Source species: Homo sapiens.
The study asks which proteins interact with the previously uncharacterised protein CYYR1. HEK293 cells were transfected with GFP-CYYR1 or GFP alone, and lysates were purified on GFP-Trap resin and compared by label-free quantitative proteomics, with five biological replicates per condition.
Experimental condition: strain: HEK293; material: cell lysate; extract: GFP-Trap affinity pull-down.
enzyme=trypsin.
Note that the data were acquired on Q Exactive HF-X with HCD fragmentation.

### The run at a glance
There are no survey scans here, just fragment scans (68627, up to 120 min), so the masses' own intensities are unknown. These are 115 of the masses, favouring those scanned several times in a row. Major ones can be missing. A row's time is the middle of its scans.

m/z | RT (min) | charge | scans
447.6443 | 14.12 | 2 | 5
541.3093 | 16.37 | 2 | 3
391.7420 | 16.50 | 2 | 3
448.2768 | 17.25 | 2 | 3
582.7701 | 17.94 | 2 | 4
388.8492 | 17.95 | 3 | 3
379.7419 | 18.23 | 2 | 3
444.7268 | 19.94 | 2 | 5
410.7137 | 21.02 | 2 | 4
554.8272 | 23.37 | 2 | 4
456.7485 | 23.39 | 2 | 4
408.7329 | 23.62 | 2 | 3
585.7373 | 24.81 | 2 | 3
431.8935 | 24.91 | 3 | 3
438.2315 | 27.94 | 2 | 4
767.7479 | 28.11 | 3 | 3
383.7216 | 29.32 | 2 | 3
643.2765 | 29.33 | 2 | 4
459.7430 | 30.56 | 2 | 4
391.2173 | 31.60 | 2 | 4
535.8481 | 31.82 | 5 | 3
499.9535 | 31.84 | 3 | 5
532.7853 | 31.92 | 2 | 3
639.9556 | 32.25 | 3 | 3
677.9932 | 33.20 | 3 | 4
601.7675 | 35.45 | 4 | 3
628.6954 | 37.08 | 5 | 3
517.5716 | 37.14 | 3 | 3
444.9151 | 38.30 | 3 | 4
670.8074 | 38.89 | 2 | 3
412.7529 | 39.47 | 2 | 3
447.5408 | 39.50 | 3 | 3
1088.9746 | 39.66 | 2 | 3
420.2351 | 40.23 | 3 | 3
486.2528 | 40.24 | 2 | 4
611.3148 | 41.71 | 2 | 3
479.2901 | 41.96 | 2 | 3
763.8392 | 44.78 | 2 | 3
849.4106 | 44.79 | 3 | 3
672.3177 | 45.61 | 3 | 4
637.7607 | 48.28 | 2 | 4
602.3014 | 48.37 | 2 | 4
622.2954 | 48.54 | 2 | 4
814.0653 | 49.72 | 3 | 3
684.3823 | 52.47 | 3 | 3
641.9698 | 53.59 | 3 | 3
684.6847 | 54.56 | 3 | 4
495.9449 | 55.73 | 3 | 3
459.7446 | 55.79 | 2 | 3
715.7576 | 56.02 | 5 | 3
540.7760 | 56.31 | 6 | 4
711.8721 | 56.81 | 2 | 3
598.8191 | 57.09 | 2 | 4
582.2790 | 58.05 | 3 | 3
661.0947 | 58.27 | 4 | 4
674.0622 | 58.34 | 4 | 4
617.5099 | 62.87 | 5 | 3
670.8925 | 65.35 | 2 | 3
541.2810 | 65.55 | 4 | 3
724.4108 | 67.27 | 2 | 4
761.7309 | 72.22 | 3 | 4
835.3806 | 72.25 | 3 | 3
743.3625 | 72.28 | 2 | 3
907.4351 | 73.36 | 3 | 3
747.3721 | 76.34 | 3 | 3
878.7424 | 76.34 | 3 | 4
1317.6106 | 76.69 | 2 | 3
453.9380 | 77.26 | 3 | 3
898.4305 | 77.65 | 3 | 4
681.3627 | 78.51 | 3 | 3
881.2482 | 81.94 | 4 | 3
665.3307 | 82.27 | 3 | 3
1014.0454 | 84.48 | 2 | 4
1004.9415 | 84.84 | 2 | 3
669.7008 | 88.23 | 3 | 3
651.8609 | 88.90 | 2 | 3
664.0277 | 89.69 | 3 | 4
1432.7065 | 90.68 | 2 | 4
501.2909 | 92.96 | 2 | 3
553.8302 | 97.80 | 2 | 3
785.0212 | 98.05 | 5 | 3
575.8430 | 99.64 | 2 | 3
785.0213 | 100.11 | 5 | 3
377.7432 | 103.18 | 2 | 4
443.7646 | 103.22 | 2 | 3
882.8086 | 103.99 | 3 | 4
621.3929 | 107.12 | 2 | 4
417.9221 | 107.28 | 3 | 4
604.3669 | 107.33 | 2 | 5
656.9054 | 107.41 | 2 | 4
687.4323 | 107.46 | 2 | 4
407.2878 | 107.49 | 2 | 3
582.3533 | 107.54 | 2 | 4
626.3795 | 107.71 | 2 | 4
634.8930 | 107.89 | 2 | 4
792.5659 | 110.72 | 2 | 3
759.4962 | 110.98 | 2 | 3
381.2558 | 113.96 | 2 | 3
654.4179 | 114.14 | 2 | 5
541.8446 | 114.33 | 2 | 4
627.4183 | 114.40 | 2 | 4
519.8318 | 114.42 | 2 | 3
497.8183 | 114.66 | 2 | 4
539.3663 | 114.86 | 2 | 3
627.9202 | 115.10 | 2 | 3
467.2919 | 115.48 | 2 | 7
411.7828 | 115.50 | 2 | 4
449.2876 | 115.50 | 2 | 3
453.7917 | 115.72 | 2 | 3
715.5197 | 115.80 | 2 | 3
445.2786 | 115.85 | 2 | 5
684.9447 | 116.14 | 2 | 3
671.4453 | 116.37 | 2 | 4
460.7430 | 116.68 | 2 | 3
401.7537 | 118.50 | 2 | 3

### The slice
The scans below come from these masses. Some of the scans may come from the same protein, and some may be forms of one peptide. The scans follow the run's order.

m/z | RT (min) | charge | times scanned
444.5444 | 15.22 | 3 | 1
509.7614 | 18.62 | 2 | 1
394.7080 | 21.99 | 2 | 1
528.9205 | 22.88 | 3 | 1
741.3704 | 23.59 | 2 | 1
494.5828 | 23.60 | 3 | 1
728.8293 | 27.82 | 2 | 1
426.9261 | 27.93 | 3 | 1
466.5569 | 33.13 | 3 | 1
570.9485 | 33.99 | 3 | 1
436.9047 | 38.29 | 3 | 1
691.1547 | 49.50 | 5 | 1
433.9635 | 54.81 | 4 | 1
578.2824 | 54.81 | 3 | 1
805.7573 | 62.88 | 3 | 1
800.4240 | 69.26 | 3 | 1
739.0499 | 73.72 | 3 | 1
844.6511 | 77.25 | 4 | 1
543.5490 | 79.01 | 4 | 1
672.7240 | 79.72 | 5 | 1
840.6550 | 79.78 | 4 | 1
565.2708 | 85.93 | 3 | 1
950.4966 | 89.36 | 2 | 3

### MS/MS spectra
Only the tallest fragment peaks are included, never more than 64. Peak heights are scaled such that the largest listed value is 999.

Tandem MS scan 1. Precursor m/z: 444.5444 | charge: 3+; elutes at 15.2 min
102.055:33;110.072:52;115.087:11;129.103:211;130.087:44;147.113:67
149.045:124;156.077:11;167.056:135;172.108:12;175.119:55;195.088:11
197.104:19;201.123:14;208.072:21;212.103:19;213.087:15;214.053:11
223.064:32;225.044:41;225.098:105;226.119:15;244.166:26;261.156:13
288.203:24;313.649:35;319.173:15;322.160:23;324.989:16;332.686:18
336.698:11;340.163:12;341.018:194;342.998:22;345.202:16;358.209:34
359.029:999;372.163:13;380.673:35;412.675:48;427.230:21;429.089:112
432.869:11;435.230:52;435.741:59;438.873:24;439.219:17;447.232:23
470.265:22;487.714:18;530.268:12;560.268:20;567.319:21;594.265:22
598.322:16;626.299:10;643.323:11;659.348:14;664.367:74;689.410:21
Annotation: 102.055 immonium E | 129.103 y1-H2O | 130.087 y1-NH3 | 147.113 y1 | 261.156 y2 | 313.649 b5-NH3^2+ | 322.160 b5^2+ | 358.209 y3 | 427.230 y4-H2O | 438.873 prec-NH3^3+ | 487.714 b8^2+ | 560.268 y5 | 643.323 b5
Leading candidate: KRNEDEDSPNK
Reliability: 90%
Protein: Large ribosomal subunit protein eL31 (RPL31, P62899)

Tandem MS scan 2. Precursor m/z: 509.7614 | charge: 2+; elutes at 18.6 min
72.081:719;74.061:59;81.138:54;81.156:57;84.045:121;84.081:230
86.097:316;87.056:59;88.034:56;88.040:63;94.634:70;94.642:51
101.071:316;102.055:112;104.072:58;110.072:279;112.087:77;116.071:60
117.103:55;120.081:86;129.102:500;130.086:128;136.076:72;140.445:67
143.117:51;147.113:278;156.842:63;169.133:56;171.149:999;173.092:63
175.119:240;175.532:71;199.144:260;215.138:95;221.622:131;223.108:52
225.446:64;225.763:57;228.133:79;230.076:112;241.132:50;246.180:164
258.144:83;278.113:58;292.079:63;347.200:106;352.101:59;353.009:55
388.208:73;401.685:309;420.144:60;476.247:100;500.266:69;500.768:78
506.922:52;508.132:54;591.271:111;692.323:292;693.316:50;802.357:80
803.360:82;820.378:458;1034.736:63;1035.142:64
Annotation: 72.081 immonium V | 74.061 immonium T | 84.045 immonium E-H2O | 88.040 immonium D | 101.071 immonium Q | 102.055 immonium E | 112.087 immonium R-NH3 | 171.149 a2 | 173.092 internal TA | 175.119 y1 | 199.144 b2 | 228.133 internal VQ | 347.200 y3 | 401.685 y7-H2O^2+ | 476.247 y4 | 591.271 y5 | 692.323 y6 | 820.378 y7
Leading candidate: VVQTDETAR
Reliability: 99%
Protein: Ubiquitin-like modifier-activating enzyme 6 (UBA6, A0AVT1)

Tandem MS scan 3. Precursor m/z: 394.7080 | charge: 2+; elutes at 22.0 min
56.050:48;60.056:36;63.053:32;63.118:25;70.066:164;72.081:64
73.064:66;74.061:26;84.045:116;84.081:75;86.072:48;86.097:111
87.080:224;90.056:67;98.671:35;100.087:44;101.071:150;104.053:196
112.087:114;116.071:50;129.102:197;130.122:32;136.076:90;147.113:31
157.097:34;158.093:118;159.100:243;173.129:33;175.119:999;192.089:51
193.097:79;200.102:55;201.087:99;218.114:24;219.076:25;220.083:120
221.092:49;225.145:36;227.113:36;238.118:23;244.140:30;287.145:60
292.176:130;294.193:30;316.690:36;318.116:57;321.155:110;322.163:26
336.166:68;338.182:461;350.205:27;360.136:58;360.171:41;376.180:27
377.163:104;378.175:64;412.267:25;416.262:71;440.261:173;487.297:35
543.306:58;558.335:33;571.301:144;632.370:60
Annotation: 70.066 immonium P | 72.081 immonium V | 84.045 immonium Q-NH3 | 90.056 y1 | 101.071 immonium Q | 104.053 immonium M | 112.087 immonium R-NH3 | 200.102 y2-H2O | 201.087 y2-NH3 | 218.114 y2 | 227.113 b2-NH3 | 244.140 b2 | 412.267 a4 | 440.261 b4 | 543.306 a5 | 571.301 b5
Leading candidate: SRPVMQA
Reliability: 95%
Protein: Nitric oxide synthase-interacting protein (NOSIP, Q9Y314)

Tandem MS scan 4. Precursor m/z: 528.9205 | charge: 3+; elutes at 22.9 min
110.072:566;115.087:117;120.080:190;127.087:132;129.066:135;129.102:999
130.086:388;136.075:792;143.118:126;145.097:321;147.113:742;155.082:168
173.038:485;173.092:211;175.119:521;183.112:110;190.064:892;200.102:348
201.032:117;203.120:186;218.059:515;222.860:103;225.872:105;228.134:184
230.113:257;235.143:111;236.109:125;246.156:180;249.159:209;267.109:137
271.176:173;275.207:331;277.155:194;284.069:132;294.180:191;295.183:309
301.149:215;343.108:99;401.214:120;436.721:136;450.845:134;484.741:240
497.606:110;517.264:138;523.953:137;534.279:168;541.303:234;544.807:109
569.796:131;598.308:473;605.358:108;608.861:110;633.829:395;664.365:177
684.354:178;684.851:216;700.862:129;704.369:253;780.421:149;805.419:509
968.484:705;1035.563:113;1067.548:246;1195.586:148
Annotation: 110.072 immonium H | 129.066 internal AG | 129.102 y1-H2O | 130.086 y1-NH3 | 136.075 immonium Y | 145.097 internal TA-CO | 147.113 y1 | 155.082 internal TA-H2O | 173.092 internal TA | 190.064 a2 | 200.102 internal AGA | 201.032 b2-NH3 | 218.059 b2 | 228.134 internal GAV | 230.113 internal TAG | 267.109 internal HE | 275.207 y2 | 301.149 internal TAGA | 484.741 y7^2+ | 534.279 y8^2+ | 541.303 y4 | 569.796 y9^2+ | 598.308 y10^2+ | 633.829 y11^2+ | 684.354 y12^2+ | 684.851 y12^2+ iso1 | 704.369 y5 | 805.419 y6 | 968.484 y7 | 1067.548 y8
Leading candidate: NCTAGAVYTYHEKK
Reliability: 99%
Protein: Nitric oxide synthase-interacting protein (NOSIP, Q9Y314)

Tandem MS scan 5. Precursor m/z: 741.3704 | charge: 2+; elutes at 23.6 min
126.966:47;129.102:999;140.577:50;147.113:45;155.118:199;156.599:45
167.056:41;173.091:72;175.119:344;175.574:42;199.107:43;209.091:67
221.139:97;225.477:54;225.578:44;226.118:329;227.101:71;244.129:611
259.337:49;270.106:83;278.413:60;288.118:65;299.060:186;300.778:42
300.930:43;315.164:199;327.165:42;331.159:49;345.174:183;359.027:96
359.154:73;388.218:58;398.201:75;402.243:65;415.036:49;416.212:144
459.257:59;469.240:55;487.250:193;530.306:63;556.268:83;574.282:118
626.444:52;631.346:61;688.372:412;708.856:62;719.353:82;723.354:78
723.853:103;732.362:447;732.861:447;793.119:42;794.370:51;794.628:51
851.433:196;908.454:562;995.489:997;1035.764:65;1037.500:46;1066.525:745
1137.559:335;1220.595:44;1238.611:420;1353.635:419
Annotation: 173.091 internal TA | 175.119 y1 | 226.118 b2-H2O | 227.101 b2-NH3 | 244.129 b2 | 270.106 internal DTA-H2O | 288.118 internal DTA | 327.165 b3-H2O | 331.159 internal TAAS | 345.174 b3 | 359.154 internal DTAA | 388.218 a4 | 398.201 b4-H2O | 402.243 y3 | 416.212 b4 | 459.257 a5 | 469.240 b5-H2O | 487.250 b5 | 530.306 y4 | 556.268 b6-H2O | 574.282 b6 | 631.346 y5 | 688.372 y6 | 732.362 prec-H2O^2+ | 732.861 prec-NH3^2+ | 794.370 b8 | 851.433 y7 | 908.454 y8 | 995.489 y9 | 1066.525 y10 | 1137.559 y11 | 1220.595 y12-H2O | 1238.611 y12 | 1353.635 y13
Leading candidate: KDTAASGYGTQNIR
Reliability: 99%
Protein: Nitric oxide synthase-interacting protein (NOSIP, Q9Y314)

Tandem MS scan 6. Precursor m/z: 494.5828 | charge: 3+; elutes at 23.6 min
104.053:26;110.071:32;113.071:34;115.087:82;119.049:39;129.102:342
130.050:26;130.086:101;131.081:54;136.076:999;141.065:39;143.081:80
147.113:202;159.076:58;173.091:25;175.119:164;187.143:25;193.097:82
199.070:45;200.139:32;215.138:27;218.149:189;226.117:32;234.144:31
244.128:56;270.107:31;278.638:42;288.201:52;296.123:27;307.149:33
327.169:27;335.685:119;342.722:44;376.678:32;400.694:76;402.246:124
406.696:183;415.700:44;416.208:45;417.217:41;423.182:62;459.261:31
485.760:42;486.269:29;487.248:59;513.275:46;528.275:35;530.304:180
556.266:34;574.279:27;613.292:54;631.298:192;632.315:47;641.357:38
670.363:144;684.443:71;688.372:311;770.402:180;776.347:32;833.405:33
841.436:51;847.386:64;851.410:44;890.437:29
Same neutral mass as scan 5, at another charge and at about the same time. Recurring here: that scan's b2, b4, b5, b6, y1, y3, y4 and y6.
Annotation: 115.087 internal AA-CO | 131.081 internal AS-CO | 136.076 immonium Y | 141.065 internal AS-H2O | 143.081 internal AA | 159.076 internal AS | 173.091 b3^2+ | 175.119 y1 | 226.117 b2-H2O | 244.128 b2 | 278.638 b6-H2O^2+ | 288.201 y2 | 307.149 b7-H2O^2+ | 327.169 b3-H2O | 335.685 y6-H2O^2+ | 402.246 y3 | 416.208 b4 | 417.217 y7-H2O^2+ | 487.248 b5 | 513.275 y4-NH3 | 530.304 y4 | 556.266 b6-H2O | 574.279 b6 | 613.292 b7-H2O | 631.298 b7 | 670.363 y6-H2O | 688.372 y6 | 776.347 b8-H2O | 890.437 y8-H2O
Leading candidate: KDTAASGYGTQNIR
Reliability: 99%
Protein: Nitric oxide synthase-interacting protein (NOSIP, Q9Y314)

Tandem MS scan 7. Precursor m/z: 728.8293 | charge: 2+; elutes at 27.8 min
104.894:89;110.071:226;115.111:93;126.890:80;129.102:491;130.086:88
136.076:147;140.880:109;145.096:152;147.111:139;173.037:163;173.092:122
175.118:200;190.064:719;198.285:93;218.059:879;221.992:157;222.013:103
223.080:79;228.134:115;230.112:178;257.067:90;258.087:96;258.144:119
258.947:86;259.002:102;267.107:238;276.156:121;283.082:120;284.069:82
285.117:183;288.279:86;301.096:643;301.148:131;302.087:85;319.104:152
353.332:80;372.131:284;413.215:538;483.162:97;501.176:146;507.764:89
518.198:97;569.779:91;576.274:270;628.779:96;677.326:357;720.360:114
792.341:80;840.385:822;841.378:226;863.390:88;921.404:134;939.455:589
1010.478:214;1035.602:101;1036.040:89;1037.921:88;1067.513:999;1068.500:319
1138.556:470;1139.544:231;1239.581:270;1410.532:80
Relative to scan 4, this peptide measures about 128.10 Da lighter. Shared peaks include that scan's b2 and y1. Moved by the same mass: scan 4's y4 to 413.215 (y3 here), y5 to 576.274 (y4 here), y6 to 677.326 (y5 here), y7 to 840.385 (y6 here), y8 to 939.455 (y7 here).
Annotation: 110.071 immonium H | 129.102 y1-H2O | 130.086 y1-NH3 | 136.076 immonium Y | 145.096 internal TA-CO | 147.111 y1 | 173.092 internal TA | 190.064 a2 | 218.059 b2 | 228.134 internal GAV | 230.112 internal TAG | 258.144 y2-H2O | 267.107 internal HE | 276.156 y2 | 301.096 b3-H2O | 301.148 internal TAGA | 319.104 b3 | 372.131 b4-H2O | 413.215 y3 | 501.176 b6-NH3 | 518.198 b6 | 569.779 y10^2+ | 576.274 y4 | 677.326 y5 | 840.385 y6 | 939.455 y7 | 1010.478 y8 | 1067.513 y9 | 1138.556 y10 | 1239.581 y11
Leading candidate: NCTAGAVYTYHEK
Reliability: 99%
Protein: Nitric oxide synthase-interacting protein (NOSIP, Q9Y314)

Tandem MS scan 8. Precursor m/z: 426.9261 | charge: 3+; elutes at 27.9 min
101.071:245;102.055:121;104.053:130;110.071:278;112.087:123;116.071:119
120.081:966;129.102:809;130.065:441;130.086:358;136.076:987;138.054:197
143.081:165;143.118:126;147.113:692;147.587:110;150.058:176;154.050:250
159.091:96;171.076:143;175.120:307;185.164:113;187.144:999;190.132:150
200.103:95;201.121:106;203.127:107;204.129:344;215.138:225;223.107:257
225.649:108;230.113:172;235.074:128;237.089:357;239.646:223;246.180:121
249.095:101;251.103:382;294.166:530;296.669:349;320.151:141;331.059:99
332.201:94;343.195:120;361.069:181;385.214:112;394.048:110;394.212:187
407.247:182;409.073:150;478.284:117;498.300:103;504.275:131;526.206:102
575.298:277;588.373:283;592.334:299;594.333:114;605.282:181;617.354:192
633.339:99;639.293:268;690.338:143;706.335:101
Annotation: 101.071 immonium Q | 110.071 immonium H | 112.087 immonium R-NH3 | 129.102 y1-H2O | 130.086 y1-NH3 | 147.113 y1 | 147.587 b2^2+ | 204.129 b3^2+ | 239.646 b4^2+ | 246.180 y2 | 294.166 b2 | 296.669 b5^2+ | 343.195 internal TQL | 407.247 b3 | 478.284 b4 | 575.298 b5-NH3 | 588.373 y5 | 592.334 b5
Leading candidate: RHLANVTQLVK
Reliability: 99%
Protein: Zinc finger protein RFP (TRIM27, P14373)

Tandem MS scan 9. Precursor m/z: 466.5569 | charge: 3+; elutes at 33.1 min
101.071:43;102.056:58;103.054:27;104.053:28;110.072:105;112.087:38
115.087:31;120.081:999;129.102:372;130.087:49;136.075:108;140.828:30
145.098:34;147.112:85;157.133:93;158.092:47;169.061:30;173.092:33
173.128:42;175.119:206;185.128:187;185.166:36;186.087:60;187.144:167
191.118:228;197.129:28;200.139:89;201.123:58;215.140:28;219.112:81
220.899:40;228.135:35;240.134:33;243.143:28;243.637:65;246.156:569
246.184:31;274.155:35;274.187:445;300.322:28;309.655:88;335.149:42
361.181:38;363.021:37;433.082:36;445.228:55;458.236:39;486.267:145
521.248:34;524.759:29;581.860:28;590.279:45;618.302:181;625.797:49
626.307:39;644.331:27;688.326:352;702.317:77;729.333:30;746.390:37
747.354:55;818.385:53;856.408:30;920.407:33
Annotation: 102.056 immonium E | 104.053 immonium M | 112.087 immonium R-NH3 | 120.081 immonium F | 158.092 y1-NH3 | 175.119 y1 | 191.118 a2 | 219.112 b2 | 243.637 y4^2+ | 274.187 y2 | 486.267 y4 | 524.759 y9^2+ | 590.279 y10^2+ | 625.797 y11^2+ | 644.331 y6 | 747.354 b7-CH4SO | 920.407 y8
Leading candidate: FAMKEM(ox)GTPDVR
Reliability: 99%
Protein: Large ribosomal subunit protein eL31 (RPL31, P62899)

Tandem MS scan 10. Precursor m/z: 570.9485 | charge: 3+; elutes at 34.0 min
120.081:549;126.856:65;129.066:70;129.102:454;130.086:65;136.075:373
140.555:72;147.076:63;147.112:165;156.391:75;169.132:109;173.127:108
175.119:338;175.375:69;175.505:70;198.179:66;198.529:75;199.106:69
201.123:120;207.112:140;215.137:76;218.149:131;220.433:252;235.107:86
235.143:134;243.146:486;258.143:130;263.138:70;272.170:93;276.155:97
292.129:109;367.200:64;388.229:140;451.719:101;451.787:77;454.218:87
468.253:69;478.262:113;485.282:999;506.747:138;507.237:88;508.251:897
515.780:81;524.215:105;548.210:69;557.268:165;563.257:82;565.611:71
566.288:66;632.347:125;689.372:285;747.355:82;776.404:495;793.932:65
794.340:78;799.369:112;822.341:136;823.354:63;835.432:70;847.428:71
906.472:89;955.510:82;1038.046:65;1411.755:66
Annotation: none
Leading candidate: not identified

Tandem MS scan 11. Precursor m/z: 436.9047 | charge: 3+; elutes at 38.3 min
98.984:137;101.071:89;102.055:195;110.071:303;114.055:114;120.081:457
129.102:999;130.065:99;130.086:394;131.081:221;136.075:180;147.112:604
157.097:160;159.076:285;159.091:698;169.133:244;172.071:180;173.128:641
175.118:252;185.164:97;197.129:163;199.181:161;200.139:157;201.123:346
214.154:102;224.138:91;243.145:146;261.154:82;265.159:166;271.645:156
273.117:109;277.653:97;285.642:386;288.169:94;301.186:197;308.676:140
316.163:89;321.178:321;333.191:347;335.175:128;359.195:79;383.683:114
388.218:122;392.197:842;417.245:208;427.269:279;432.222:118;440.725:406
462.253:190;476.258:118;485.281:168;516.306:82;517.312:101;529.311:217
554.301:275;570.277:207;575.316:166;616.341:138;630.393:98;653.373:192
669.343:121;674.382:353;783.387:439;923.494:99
Annotation: 102.055 immonium E | 110.071 immonium H | 131.081 a2 | 159.076 b2 | 175.118 y1 | 273.117 b3 | 277.653 y4^2+ | 417.245 y3 | 462.253 y8^2+ | 554.301 y4 | 653.373 y5 | 923.494 y8
Leading candidate: TGNLGNVVHIER
Reliability: 90%
Protein: Ribosomal protein eL22-like (RPL22L1, Q6P5R6)
Likely also present: HRFEVNPVWK/3 at m/z 437.90, with 147.112 y1 | 333.191 y2 | 529.311 y4 | 570.277 b4 | 669.343 b5 | 783.387 b6

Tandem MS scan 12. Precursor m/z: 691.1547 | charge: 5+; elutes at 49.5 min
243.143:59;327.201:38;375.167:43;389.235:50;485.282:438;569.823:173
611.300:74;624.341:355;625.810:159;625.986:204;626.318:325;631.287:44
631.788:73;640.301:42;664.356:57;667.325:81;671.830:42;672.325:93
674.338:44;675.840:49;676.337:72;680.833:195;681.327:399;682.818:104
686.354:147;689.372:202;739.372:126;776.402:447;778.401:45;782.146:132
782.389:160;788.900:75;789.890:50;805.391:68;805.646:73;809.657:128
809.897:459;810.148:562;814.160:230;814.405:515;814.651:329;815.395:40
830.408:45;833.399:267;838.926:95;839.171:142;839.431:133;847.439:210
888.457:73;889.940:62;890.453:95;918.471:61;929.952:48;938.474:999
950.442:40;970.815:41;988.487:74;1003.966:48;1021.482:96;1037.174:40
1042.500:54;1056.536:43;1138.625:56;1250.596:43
Annotation: 327.201 b3 | 389.235 y3 | 624.341 y10^2+ | 625.986 y16^3+ | 626.318 y16^3+ iso1 | 664.356 y5 | 672.325 b6 | 739.372 b13^2+ | 788.900 b14^2+ | 789.890 y13^2+ | 833.399 y14^2+ | 889.940 y15^2+ | 929.952 y16-NH3^2+ | 938.474 y16^2+ | 1056.536 y18^2+
Leading candidate: VVQTDETARKPDHVPISSEDERNAIFQLEK
Reliability: 90%
Protein: Ubiquitin-like modifier-activating enzyme 6 (UBA6, A0AVT1)

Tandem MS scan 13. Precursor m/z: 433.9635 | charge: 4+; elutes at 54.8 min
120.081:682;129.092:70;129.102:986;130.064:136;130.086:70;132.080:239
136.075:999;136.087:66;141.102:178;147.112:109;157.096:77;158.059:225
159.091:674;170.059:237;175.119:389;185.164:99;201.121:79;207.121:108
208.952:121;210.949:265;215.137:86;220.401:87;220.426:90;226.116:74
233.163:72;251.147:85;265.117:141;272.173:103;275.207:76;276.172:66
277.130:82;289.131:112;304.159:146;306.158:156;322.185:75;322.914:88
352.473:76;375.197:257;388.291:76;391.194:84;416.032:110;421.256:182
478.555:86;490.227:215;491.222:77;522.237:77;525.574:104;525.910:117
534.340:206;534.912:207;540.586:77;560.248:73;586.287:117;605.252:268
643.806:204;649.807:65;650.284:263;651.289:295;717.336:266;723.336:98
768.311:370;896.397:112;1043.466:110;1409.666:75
Annotation: 120.081 immonium F | 136.075 immonium Y | 159.091 immonium W | 175.119 y1 | 272.173 a2 | 276.172 internal KF | 304.159 y2 | 375.197 y3 | 391.194 y9^3+ | 478.555 y11^3+ | 490.227 y4 | 522.237 y8^2+ | 540.586 y12^3+ | 586.287 y9^2+ | 605.252 y5 | 643.806 y10^2+ | 717.336 y11^2+ | 768.311 y6 | 896.397 y7 | 1043.466 y8
Leading candidate: IWFDKFKYDDAER
Reliability: 99%
Protein: Elongation factor 1-delta (EEF1D, P29692)

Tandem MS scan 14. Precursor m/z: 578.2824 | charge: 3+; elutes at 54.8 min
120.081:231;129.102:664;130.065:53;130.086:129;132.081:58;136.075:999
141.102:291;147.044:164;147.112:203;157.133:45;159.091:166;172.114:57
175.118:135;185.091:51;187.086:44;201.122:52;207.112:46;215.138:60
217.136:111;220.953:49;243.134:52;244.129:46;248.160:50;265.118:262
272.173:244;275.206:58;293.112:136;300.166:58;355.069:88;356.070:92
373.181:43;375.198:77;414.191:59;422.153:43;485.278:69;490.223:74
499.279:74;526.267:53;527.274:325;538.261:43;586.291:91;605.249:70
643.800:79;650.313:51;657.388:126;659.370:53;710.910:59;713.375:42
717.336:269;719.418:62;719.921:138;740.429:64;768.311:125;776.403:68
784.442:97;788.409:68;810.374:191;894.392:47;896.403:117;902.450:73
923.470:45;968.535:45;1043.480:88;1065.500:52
Same neutral mass as scan 13, at another charge and at about the same time. Shared peaks include that scan's y4, y5, y6, y7, y8, y9^2+, y10^2+ and y11^2+.
Annotation: 120.081 immonium F | 136.075 immonium Y | 159.091 immonium W | 175.118 y1 | 272.173 a2 | 300.166 b2 | 375.198 y3 | 490.223 y4 | 538.261 internal FDKF | 586.291 y9^2+ | 605.249 y5 | 643.800 y10^2+ | 717.336 y11^2+ | 768.311 y6 | 810.374 y12^2+ | 896.403 y7 | 1043.480 y8
Leading candidate: IWFDKFKYDDAER
Reliability: 99%
Protein: Elongation factor 1-delta (EEF1D, P29692)

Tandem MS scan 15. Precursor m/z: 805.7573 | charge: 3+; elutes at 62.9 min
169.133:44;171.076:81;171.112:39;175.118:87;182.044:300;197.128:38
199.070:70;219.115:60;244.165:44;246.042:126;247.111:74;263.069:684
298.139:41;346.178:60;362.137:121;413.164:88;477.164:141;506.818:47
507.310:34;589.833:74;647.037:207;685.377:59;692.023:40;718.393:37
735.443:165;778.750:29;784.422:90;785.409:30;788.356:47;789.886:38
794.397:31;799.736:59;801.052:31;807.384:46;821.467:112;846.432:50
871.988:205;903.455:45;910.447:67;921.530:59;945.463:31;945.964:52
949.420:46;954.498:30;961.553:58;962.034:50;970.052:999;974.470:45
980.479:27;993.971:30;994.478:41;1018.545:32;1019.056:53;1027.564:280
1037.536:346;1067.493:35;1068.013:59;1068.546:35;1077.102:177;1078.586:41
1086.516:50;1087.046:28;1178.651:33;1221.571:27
Annotation: 169.133 internal PV-CO | 175.118 y1 | 197.128 internal PV | 199.070 b2-CH4SO | 219.115 internal M(ox)V-CO | 247.111 internal M(ox)V | 263.069 b2 | 298.139 b3-CH4SO | 362.137 b3 | 413.164 b4-CH4SO | 477.164 b4 | 506.818 y8^2+ | 685.377 y18^3+ | 735.443 y12^2+ | 784.422 prec-CH4SO^3+ | 821.467 y14^2+ | 871.988 y15^2+ | 921.530 y16^2+ | 970.052 y17^2+ | 1019.056 y18-NH3^2+ | 1027.564 y18^2+ | 1077.102 y19^2+
Leading candidate: DM(ox)VDPVTGDKLTDRDIIVLQR
Reliability: 90%
Protein: Nitric oxide synthase-interacting protein (NOSIP, Q9Y314)

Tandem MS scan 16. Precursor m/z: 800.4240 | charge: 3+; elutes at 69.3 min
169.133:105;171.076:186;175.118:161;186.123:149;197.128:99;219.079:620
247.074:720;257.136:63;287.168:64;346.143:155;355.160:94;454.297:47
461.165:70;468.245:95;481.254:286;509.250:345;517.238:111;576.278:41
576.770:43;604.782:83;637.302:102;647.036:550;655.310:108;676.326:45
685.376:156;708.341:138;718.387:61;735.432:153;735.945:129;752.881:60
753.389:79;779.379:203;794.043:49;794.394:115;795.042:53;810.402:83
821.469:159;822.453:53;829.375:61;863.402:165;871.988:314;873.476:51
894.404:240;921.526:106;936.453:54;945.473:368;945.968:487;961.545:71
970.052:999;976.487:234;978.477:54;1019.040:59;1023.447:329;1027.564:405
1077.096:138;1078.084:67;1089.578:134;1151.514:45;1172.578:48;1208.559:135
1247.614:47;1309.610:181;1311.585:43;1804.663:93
Relative to scan 15, this peptide measures about 16.00 Da lighter. Recurring here: scan 15's y1, y14^2+, y15^2+, y16^2+, y17^2+, y18^2+, y18^3+ and y19^2+. Moved by the same mass: that scan's b2 to 247.074, b3 to 346.143, b4 to 461.165.
Annotation: 175.118 y1 | 219.079 a2 | 247.074 b2 | 346.143 b3 | 461.165 b4 | 685.376 y18^3+ | 821.469 y14^2+ | 871.988 y15^2+ | 921.526 y16^2+ | 961.545 y17-NH3^2+ | 970.052 y17^2+ | 1019.040 y18-NH3^2+ | 1027.564 y18^2+ | 1077.096 y19^2+
Leading candidate: DMVDPVTGDKLTDRDIIVLQR
Reliability: 90%
Protein: Nitric oxide synthase-interacting protein (NOSIP, Q9Y314)

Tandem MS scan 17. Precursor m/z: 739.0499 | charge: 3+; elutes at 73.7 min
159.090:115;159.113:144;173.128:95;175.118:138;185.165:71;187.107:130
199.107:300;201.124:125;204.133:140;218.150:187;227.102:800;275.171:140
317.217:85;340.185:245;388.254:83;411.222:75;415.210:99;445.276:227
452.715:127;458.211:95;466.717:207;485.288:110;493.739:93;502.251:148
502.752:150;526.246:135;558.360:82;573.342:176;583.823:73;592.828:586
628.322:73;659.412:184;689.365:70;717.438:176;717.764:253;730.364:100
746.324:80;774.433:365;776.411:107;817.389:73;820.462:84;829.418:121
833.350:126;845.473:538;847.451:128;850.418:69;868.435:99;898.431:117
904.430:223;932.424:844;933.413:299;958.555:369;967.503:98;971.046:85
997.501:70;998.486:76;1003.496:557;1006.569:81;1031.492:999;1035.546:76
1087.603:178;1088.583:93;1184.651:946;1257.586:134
Annotation: 159.113 y3^2+ | 187.107 b2 | 199.107 internal PE-CO | 201.124 y2-NH3 | 218.150 y2 | 227.102 internal PE | 317.217 y3 | 340.185 internal PEI | 388.254 y4 | 411.222 internal PEIA | 415.210 b8^2+ | 445.276 y5 | 466.717 b9^2+ | 526.246 internal PEIAD | 558.360 y6 | 583.823 y12-H2O^2+ | 592.828 y12^2+ | 659.412 y7 | 774.433 y8 | 829.418 b8 | 845.473 y9 | 904.430 a9 | 932.424 b9 | 958.555 y10 | 1003.496 a10 | 1031.492 b10 | 1087.603 y11 | 1184.651 y12 | 1257.586 b12
Leading candidate: VSSGRDLNCVPEIADTLGAVAK
Reliability: 99%
Protein: Protein arginine N-methyltransferase 5 (PRMT5, O14744)

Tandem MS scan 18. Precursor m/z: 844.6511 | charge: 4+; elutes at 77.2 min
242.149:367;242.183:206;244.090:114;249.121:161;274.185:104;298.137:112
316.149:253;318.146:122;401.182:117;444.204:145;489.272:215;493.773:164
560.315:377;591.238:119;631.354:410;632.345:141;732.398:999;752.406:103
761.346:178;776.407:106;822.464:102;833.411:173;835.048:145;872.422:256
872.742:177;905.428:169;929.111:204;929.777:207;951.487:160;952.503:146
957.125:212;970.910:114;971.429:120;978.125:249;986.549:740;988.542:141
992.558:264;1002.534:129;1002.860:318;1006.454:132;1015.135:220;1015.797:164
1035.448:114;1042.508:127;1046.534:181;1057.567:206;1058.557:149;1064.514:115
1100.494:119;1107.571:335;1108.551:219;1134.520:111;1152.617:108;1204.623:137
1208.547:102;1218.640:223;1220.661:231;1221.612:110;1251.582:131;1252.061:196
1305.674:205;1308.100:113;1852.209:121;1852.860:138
Annotation: 242.149 internal LQ | 298.137 b3-H2O | 316.149 b3 | 318.146 internal M(ox)AV | 444.204 b4 | 489.272 y4 | 560.315 y5 | 591.238 b5 | 631.354 y6 | 732.398 y7 | 761.346 b7 | 833.411 y15^2+ | 872.422 y23^3+ | 905.428 y24^3+ | 929.111 y25^3+ | 978.125 y26^3+ | 992.558 y9 | 1107.571 y10 | 1108.551 b10 | 1134.520 y20^2+ | 1220.661 y11 | 1251.582 y22^2+
Leading candidate: SDLQM(ox)AVLSFEKDDDHNGHIDFITAASNLR
Reliability: 99%
Protein: Ubiquitin-like modifier-activating enzyme 6 (UBA6, A0AVT1)

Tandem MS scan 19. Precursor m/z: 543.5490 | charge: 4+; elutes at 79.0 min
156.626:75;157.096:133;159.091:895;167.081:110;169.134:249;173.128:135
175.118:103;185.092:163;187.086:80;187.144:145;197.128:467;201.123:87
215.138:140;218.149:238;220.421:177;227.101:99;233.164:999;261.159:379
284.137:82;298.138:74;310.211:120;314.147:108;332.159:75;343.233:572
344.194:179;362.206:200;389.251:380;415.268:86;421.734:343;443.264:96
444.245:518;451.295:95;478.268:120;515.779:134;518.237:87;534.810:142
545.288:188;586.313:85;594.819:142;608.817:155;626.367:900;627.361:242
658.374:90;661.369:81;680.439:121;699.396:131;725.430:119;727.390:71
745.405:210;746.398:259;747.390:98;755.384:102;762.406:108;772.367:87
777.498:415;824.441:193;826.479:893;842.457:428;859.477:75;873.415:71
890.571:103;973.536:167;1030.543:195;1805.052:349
Annotation: 159.091 immonium W | 201.123 y2-NH3 | 218.149 y2 | 227.101 b2-NH3 | 298.138 internal PEA | 310.211 internal VLP | 314.147 internal PSF-H2O | 332.159 internal PSF | 344.194 b9^3+ | 421.734 y8^2+ | 444.245 y4 | 478.268 y9^2+ | 515.779 b9^2+ | 518.237 internal PSFW | 545.288 y5 | 586.313 b5 | 608.817 b10^2+ | 658.374 y6 | 699.396 b6 | 727.390 y7-H2O | 745.405 y7 | 824.441 y8-H2O | 842.457 y8 | 1030.543 b9
Leading candidate: DKDKVLPSFWIPSLTPEAK
Reliability: 99%
Protein: Nitric oxide synthase-interacting protein (NOSIP, Q9Y314)
Likely also present: LFTVPWPVK/2 at m/z 543.82, with 261.159 b2 | 343.233 y3 | 362.206 b3 | 626.367 y5 | 725.430 y6 | 826.479 y7

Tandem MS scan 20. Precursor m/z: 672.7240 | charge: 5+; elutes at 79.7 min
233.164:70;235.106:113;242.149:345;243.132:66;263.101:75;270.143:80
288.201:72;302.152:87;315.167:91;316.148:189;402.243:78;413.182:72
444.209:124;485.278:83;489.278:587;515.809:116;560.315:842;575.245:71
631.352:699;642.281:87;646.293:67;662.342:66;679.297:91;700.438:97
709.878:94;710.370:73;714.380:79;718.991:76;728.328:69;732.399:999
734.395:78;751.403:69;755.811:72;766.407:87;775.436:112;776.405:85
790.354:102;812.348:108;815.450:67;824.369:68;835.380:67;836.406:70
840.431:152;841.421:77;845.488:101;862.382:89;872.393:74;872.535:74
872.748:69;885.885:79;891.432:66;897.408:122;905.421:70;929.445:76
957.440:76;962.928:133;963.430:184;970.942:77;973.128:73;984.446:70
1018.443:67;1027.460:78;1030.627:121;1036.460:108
Compared with scan 18, this peptide measures about 15.99 Da lighter. Shared peaks include scan 18's b3, b4, y4, y5, y6 and y7. Moved by the same mass: scan 18's b5 to 575.245.
Annotation: 235.106 internal SF | 242.149 internal LQ | 263.101 internal DF | 288.201 y2 | 302.152 internal MAV | 315.167 internal SNL | 316.148 b3 | 402.243 y3 | 444.209 b4 | 489.278 y4 | 560.315 y5 | 575.245 b5 | 631.352 y6 | 646.293 b6 | 714.380 y7-H2O | 728.328 b7-NH3 | 732.399 y7 | 790.354 b14^2+ | 840.431 b8-H2O | 841.421 b8-NH3 | 845.488 y8
Leading candidate: SDLQMAVLSFEKDDDHNGHIDFITAASNLR
Reliability: 90%
Protein: Ubiquitin-like modifier-activating enzyme 6 (UBA6, A0AVT1)

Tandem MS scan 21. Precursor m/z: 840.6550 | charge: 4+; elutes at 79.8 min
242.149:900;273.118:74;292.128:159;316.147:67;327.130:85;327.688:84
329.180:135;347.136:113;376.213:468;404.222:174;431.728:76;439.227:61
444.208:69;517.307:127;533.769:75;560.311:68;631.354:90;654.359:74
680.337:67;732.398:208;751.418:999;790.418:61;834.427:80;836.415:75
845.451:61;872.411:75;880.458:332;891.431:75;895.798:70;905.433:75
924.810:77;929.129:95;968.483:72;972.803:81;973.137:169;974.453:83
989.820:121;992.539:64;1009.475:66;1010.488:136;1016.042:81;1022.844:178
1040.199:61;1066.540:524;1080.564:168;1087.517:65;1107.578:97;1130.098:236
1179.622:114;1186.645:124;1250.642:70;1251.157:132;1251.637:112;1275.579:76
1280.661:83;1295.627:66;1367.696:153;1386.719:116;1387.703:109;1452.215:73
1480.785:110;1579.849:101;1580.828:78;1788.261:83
The same neutral mass as scan 20, at another charge and at about the same time. The peaks in common include scan 20's b3, b4, y5, y6 and y7.
Annotation: 316.147 b3 | 444.208 b4 | 560.311 y5 | 631.354 y6 | 732.398 y7 | 872.411 y23^3+ | 905.433 y24^3+ | 929.129 y25^3+ | 972.803 y26^3+ | 973.137 y26^3+ iso1 | 992.539 y9 | 1107.578 y10
Leading candidate: SDLQMAVLSFEKDDDHNGHIDFITAASNLR
Reliability: 90%
Protein: Ubiquitin-like modifier-activating enzyme 6 (UBA6, A0AVT1)
Likely also present: LQSQMSGQQLVEQSHVVLSTLWEPHITQR/4 at m/z 840.68, with 242.149 b2 | 329.180 b3 | 404.222 y3 | 517.307 y4 | 751.418 y6 | 880.458 y7 | 1066.540 y8 | 1179.622 y9 | 1367.696 y11 | 1480.785 y12 | 1579.849 y13

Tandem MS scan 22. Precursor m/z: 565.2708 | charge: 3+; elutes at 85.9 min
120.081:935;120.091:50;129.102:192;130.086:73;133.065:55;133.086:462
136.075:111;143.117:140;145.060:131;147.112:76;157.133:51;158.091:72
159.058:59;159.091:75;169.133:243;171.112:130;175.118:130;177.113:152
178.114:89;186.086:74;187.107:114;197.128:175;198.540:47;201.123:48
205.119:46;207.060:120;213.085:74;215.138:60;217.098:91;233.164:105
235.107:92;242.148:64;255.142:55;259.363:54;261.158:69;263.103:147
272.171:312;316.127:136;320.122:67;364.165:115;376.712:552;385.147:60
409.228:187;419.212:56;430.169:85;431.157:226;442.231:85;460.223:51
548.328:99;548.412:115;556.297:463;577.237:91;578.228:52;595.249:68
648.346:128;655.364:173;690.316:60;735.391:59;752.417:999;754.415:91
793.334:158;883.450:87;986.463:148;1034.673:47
Annotation: 120.081 immonium F | 158.091 a2 | 169.133 internal PV-CO | 175.118 y1 | 186.086 b2 | 197.128 internal PV | 205.119 y3^2+ | 217.098 internal LC | 233.164 internal FL-CO | 235.107 internal FD-CO | 255.142 y2-NH3 | 261.158 internal FL | 263.103 internal FD | 272.171 y2 | 316.127 b3-NH3 | 320.122 internal GFD | 364.165 internal FLC | 376.712 y6^2+ | 409.228 y3 | 430.169 b4-H2O | 431.157 b4-NH3 | 442.231 y7^2+ | 556.297 y4 | 577.237 b5-H2O | 578.228 b5-NH3 | 595.249 b5 | 655.364 y5 | 690.316 b6-H2O | 735.391 y6-NH3 | 752.417 y6 | 793.334 b7-H2O | 883.450 y7 | 986.463 y8
Leading candidate: QGFDFLCMPVFHPR
Reliability: 99%
Protein: Protein arginine N-methyltransferase 5 (PRMT5, O14744)

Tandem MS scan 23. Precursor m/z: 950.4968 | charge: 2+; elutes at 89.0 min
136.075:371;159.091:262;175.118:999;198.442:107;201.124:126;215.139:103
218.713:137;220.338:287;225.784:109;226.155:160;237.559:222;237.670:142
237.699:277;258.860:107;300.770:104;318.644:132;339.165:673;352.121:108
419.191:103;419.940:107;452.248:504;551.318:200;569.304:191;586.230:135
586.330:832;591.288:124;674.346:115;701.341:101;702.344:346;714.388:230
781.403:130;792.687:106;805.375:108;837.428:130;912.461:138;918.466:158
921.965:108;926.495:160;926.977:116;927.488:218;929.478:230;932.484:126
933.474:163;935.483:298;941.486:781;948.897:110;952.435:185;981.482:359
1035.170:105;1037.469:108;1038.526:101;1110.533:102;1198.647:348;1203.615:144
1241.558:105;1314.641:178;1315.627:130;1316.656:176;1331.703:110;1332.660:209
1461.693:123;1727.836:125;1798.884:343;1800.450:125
Annotation: none
Leading candidate: no reliable match

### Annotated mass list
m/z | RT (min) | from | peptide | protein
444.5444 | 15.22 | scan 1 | KRNEDEDSPNK | RPL31
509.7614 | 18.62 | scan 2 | VVQTDETAR | UBA6
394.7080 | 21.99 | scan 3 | SRPVMQA | NOSIP
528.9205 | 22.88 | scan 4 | NCTAGAVYTYHEKK | NOSIP
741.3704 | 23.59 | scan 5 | KDTAASGYGTQNIR | NOSIP
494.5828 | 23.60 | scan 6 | KDTAASGYGTQNIR | NOSIP
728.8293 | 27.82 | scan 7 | NCTAGAVYTYHEK | NOSIP
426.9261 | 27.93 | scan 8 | RHLANVTQLVK | TRIM27
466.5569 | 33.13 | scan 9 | FAMKEM(ox)GTPDVR | RPL31
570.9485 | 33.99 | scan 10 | no label | -
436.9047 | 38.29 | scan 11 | TGNLGNVVHIER | RPL22L1
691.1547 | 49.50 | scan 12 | VVQTDETARKPDHVPISSEDERNAIFQLEK | UBA6
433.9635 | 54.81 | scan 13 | IWFDKFKYDDAER | EEF1D
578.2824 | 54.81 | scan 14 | IWFDKFKYDDAER | EEF1D
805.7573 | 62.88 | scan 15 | DM(ox)VDPVTGDKLTDRDIIVLQR | NOSIP
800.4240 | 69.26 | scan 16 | DMVDPVTGDKLTDRDIIVLQR | NOSIP
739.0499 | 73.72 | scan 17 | VSSGRDLNCVPEIADTLGAVAK | PRMT5
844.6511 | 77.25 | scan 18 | SDLQM(ox)AVLSFEKDDDHNGHIDFITAASNLR | UBA6
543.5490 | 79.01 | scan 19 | DKDKVLPSFWIPSLTPEAK | NOSIP
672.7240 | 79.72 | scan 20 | SDLQMAVLSFEKDDDHNGHIDFITAASNLR | UBA6
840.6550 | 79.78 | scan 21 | SDLQMAVLSFEKDDDHNGHIDFITAASNLR | UBA6
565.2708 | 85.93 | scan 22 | QGFDFLCMPVFHPR | PRMT5
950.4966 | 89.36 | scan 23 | no label | -

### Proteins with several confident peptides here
- Scans 1 and 9: 2 peptides of Large ribosomal subunit protein eL31 (RPL31, P62899). These scans cover residues 52-63 and 91-101 of its 125 residues.
- Scans 2, 12, 18, 20 and 21: 3 peptides of Ubiquitin-like modifier-activating enzyme 6 (UBA6, A0AVT1). These scans cover residues 801-830 and 840-869 of its 1052 residues.
- Scans 3, 4, 5, 6, 7, 15, 16 and 19: 6 peptides of Nitric oxide synthase-interacting protein (NOSIP, Q9Y314). These scans cover residues 7-34, 154-172, 258-278 and 295-301 of its 301 residues.
- Scans 17 and 22: 2 peptides of Protein arginine N-methyltransferase 5 (PRMT5, O14744). These scans cover residues 14-49 of its 637 residues.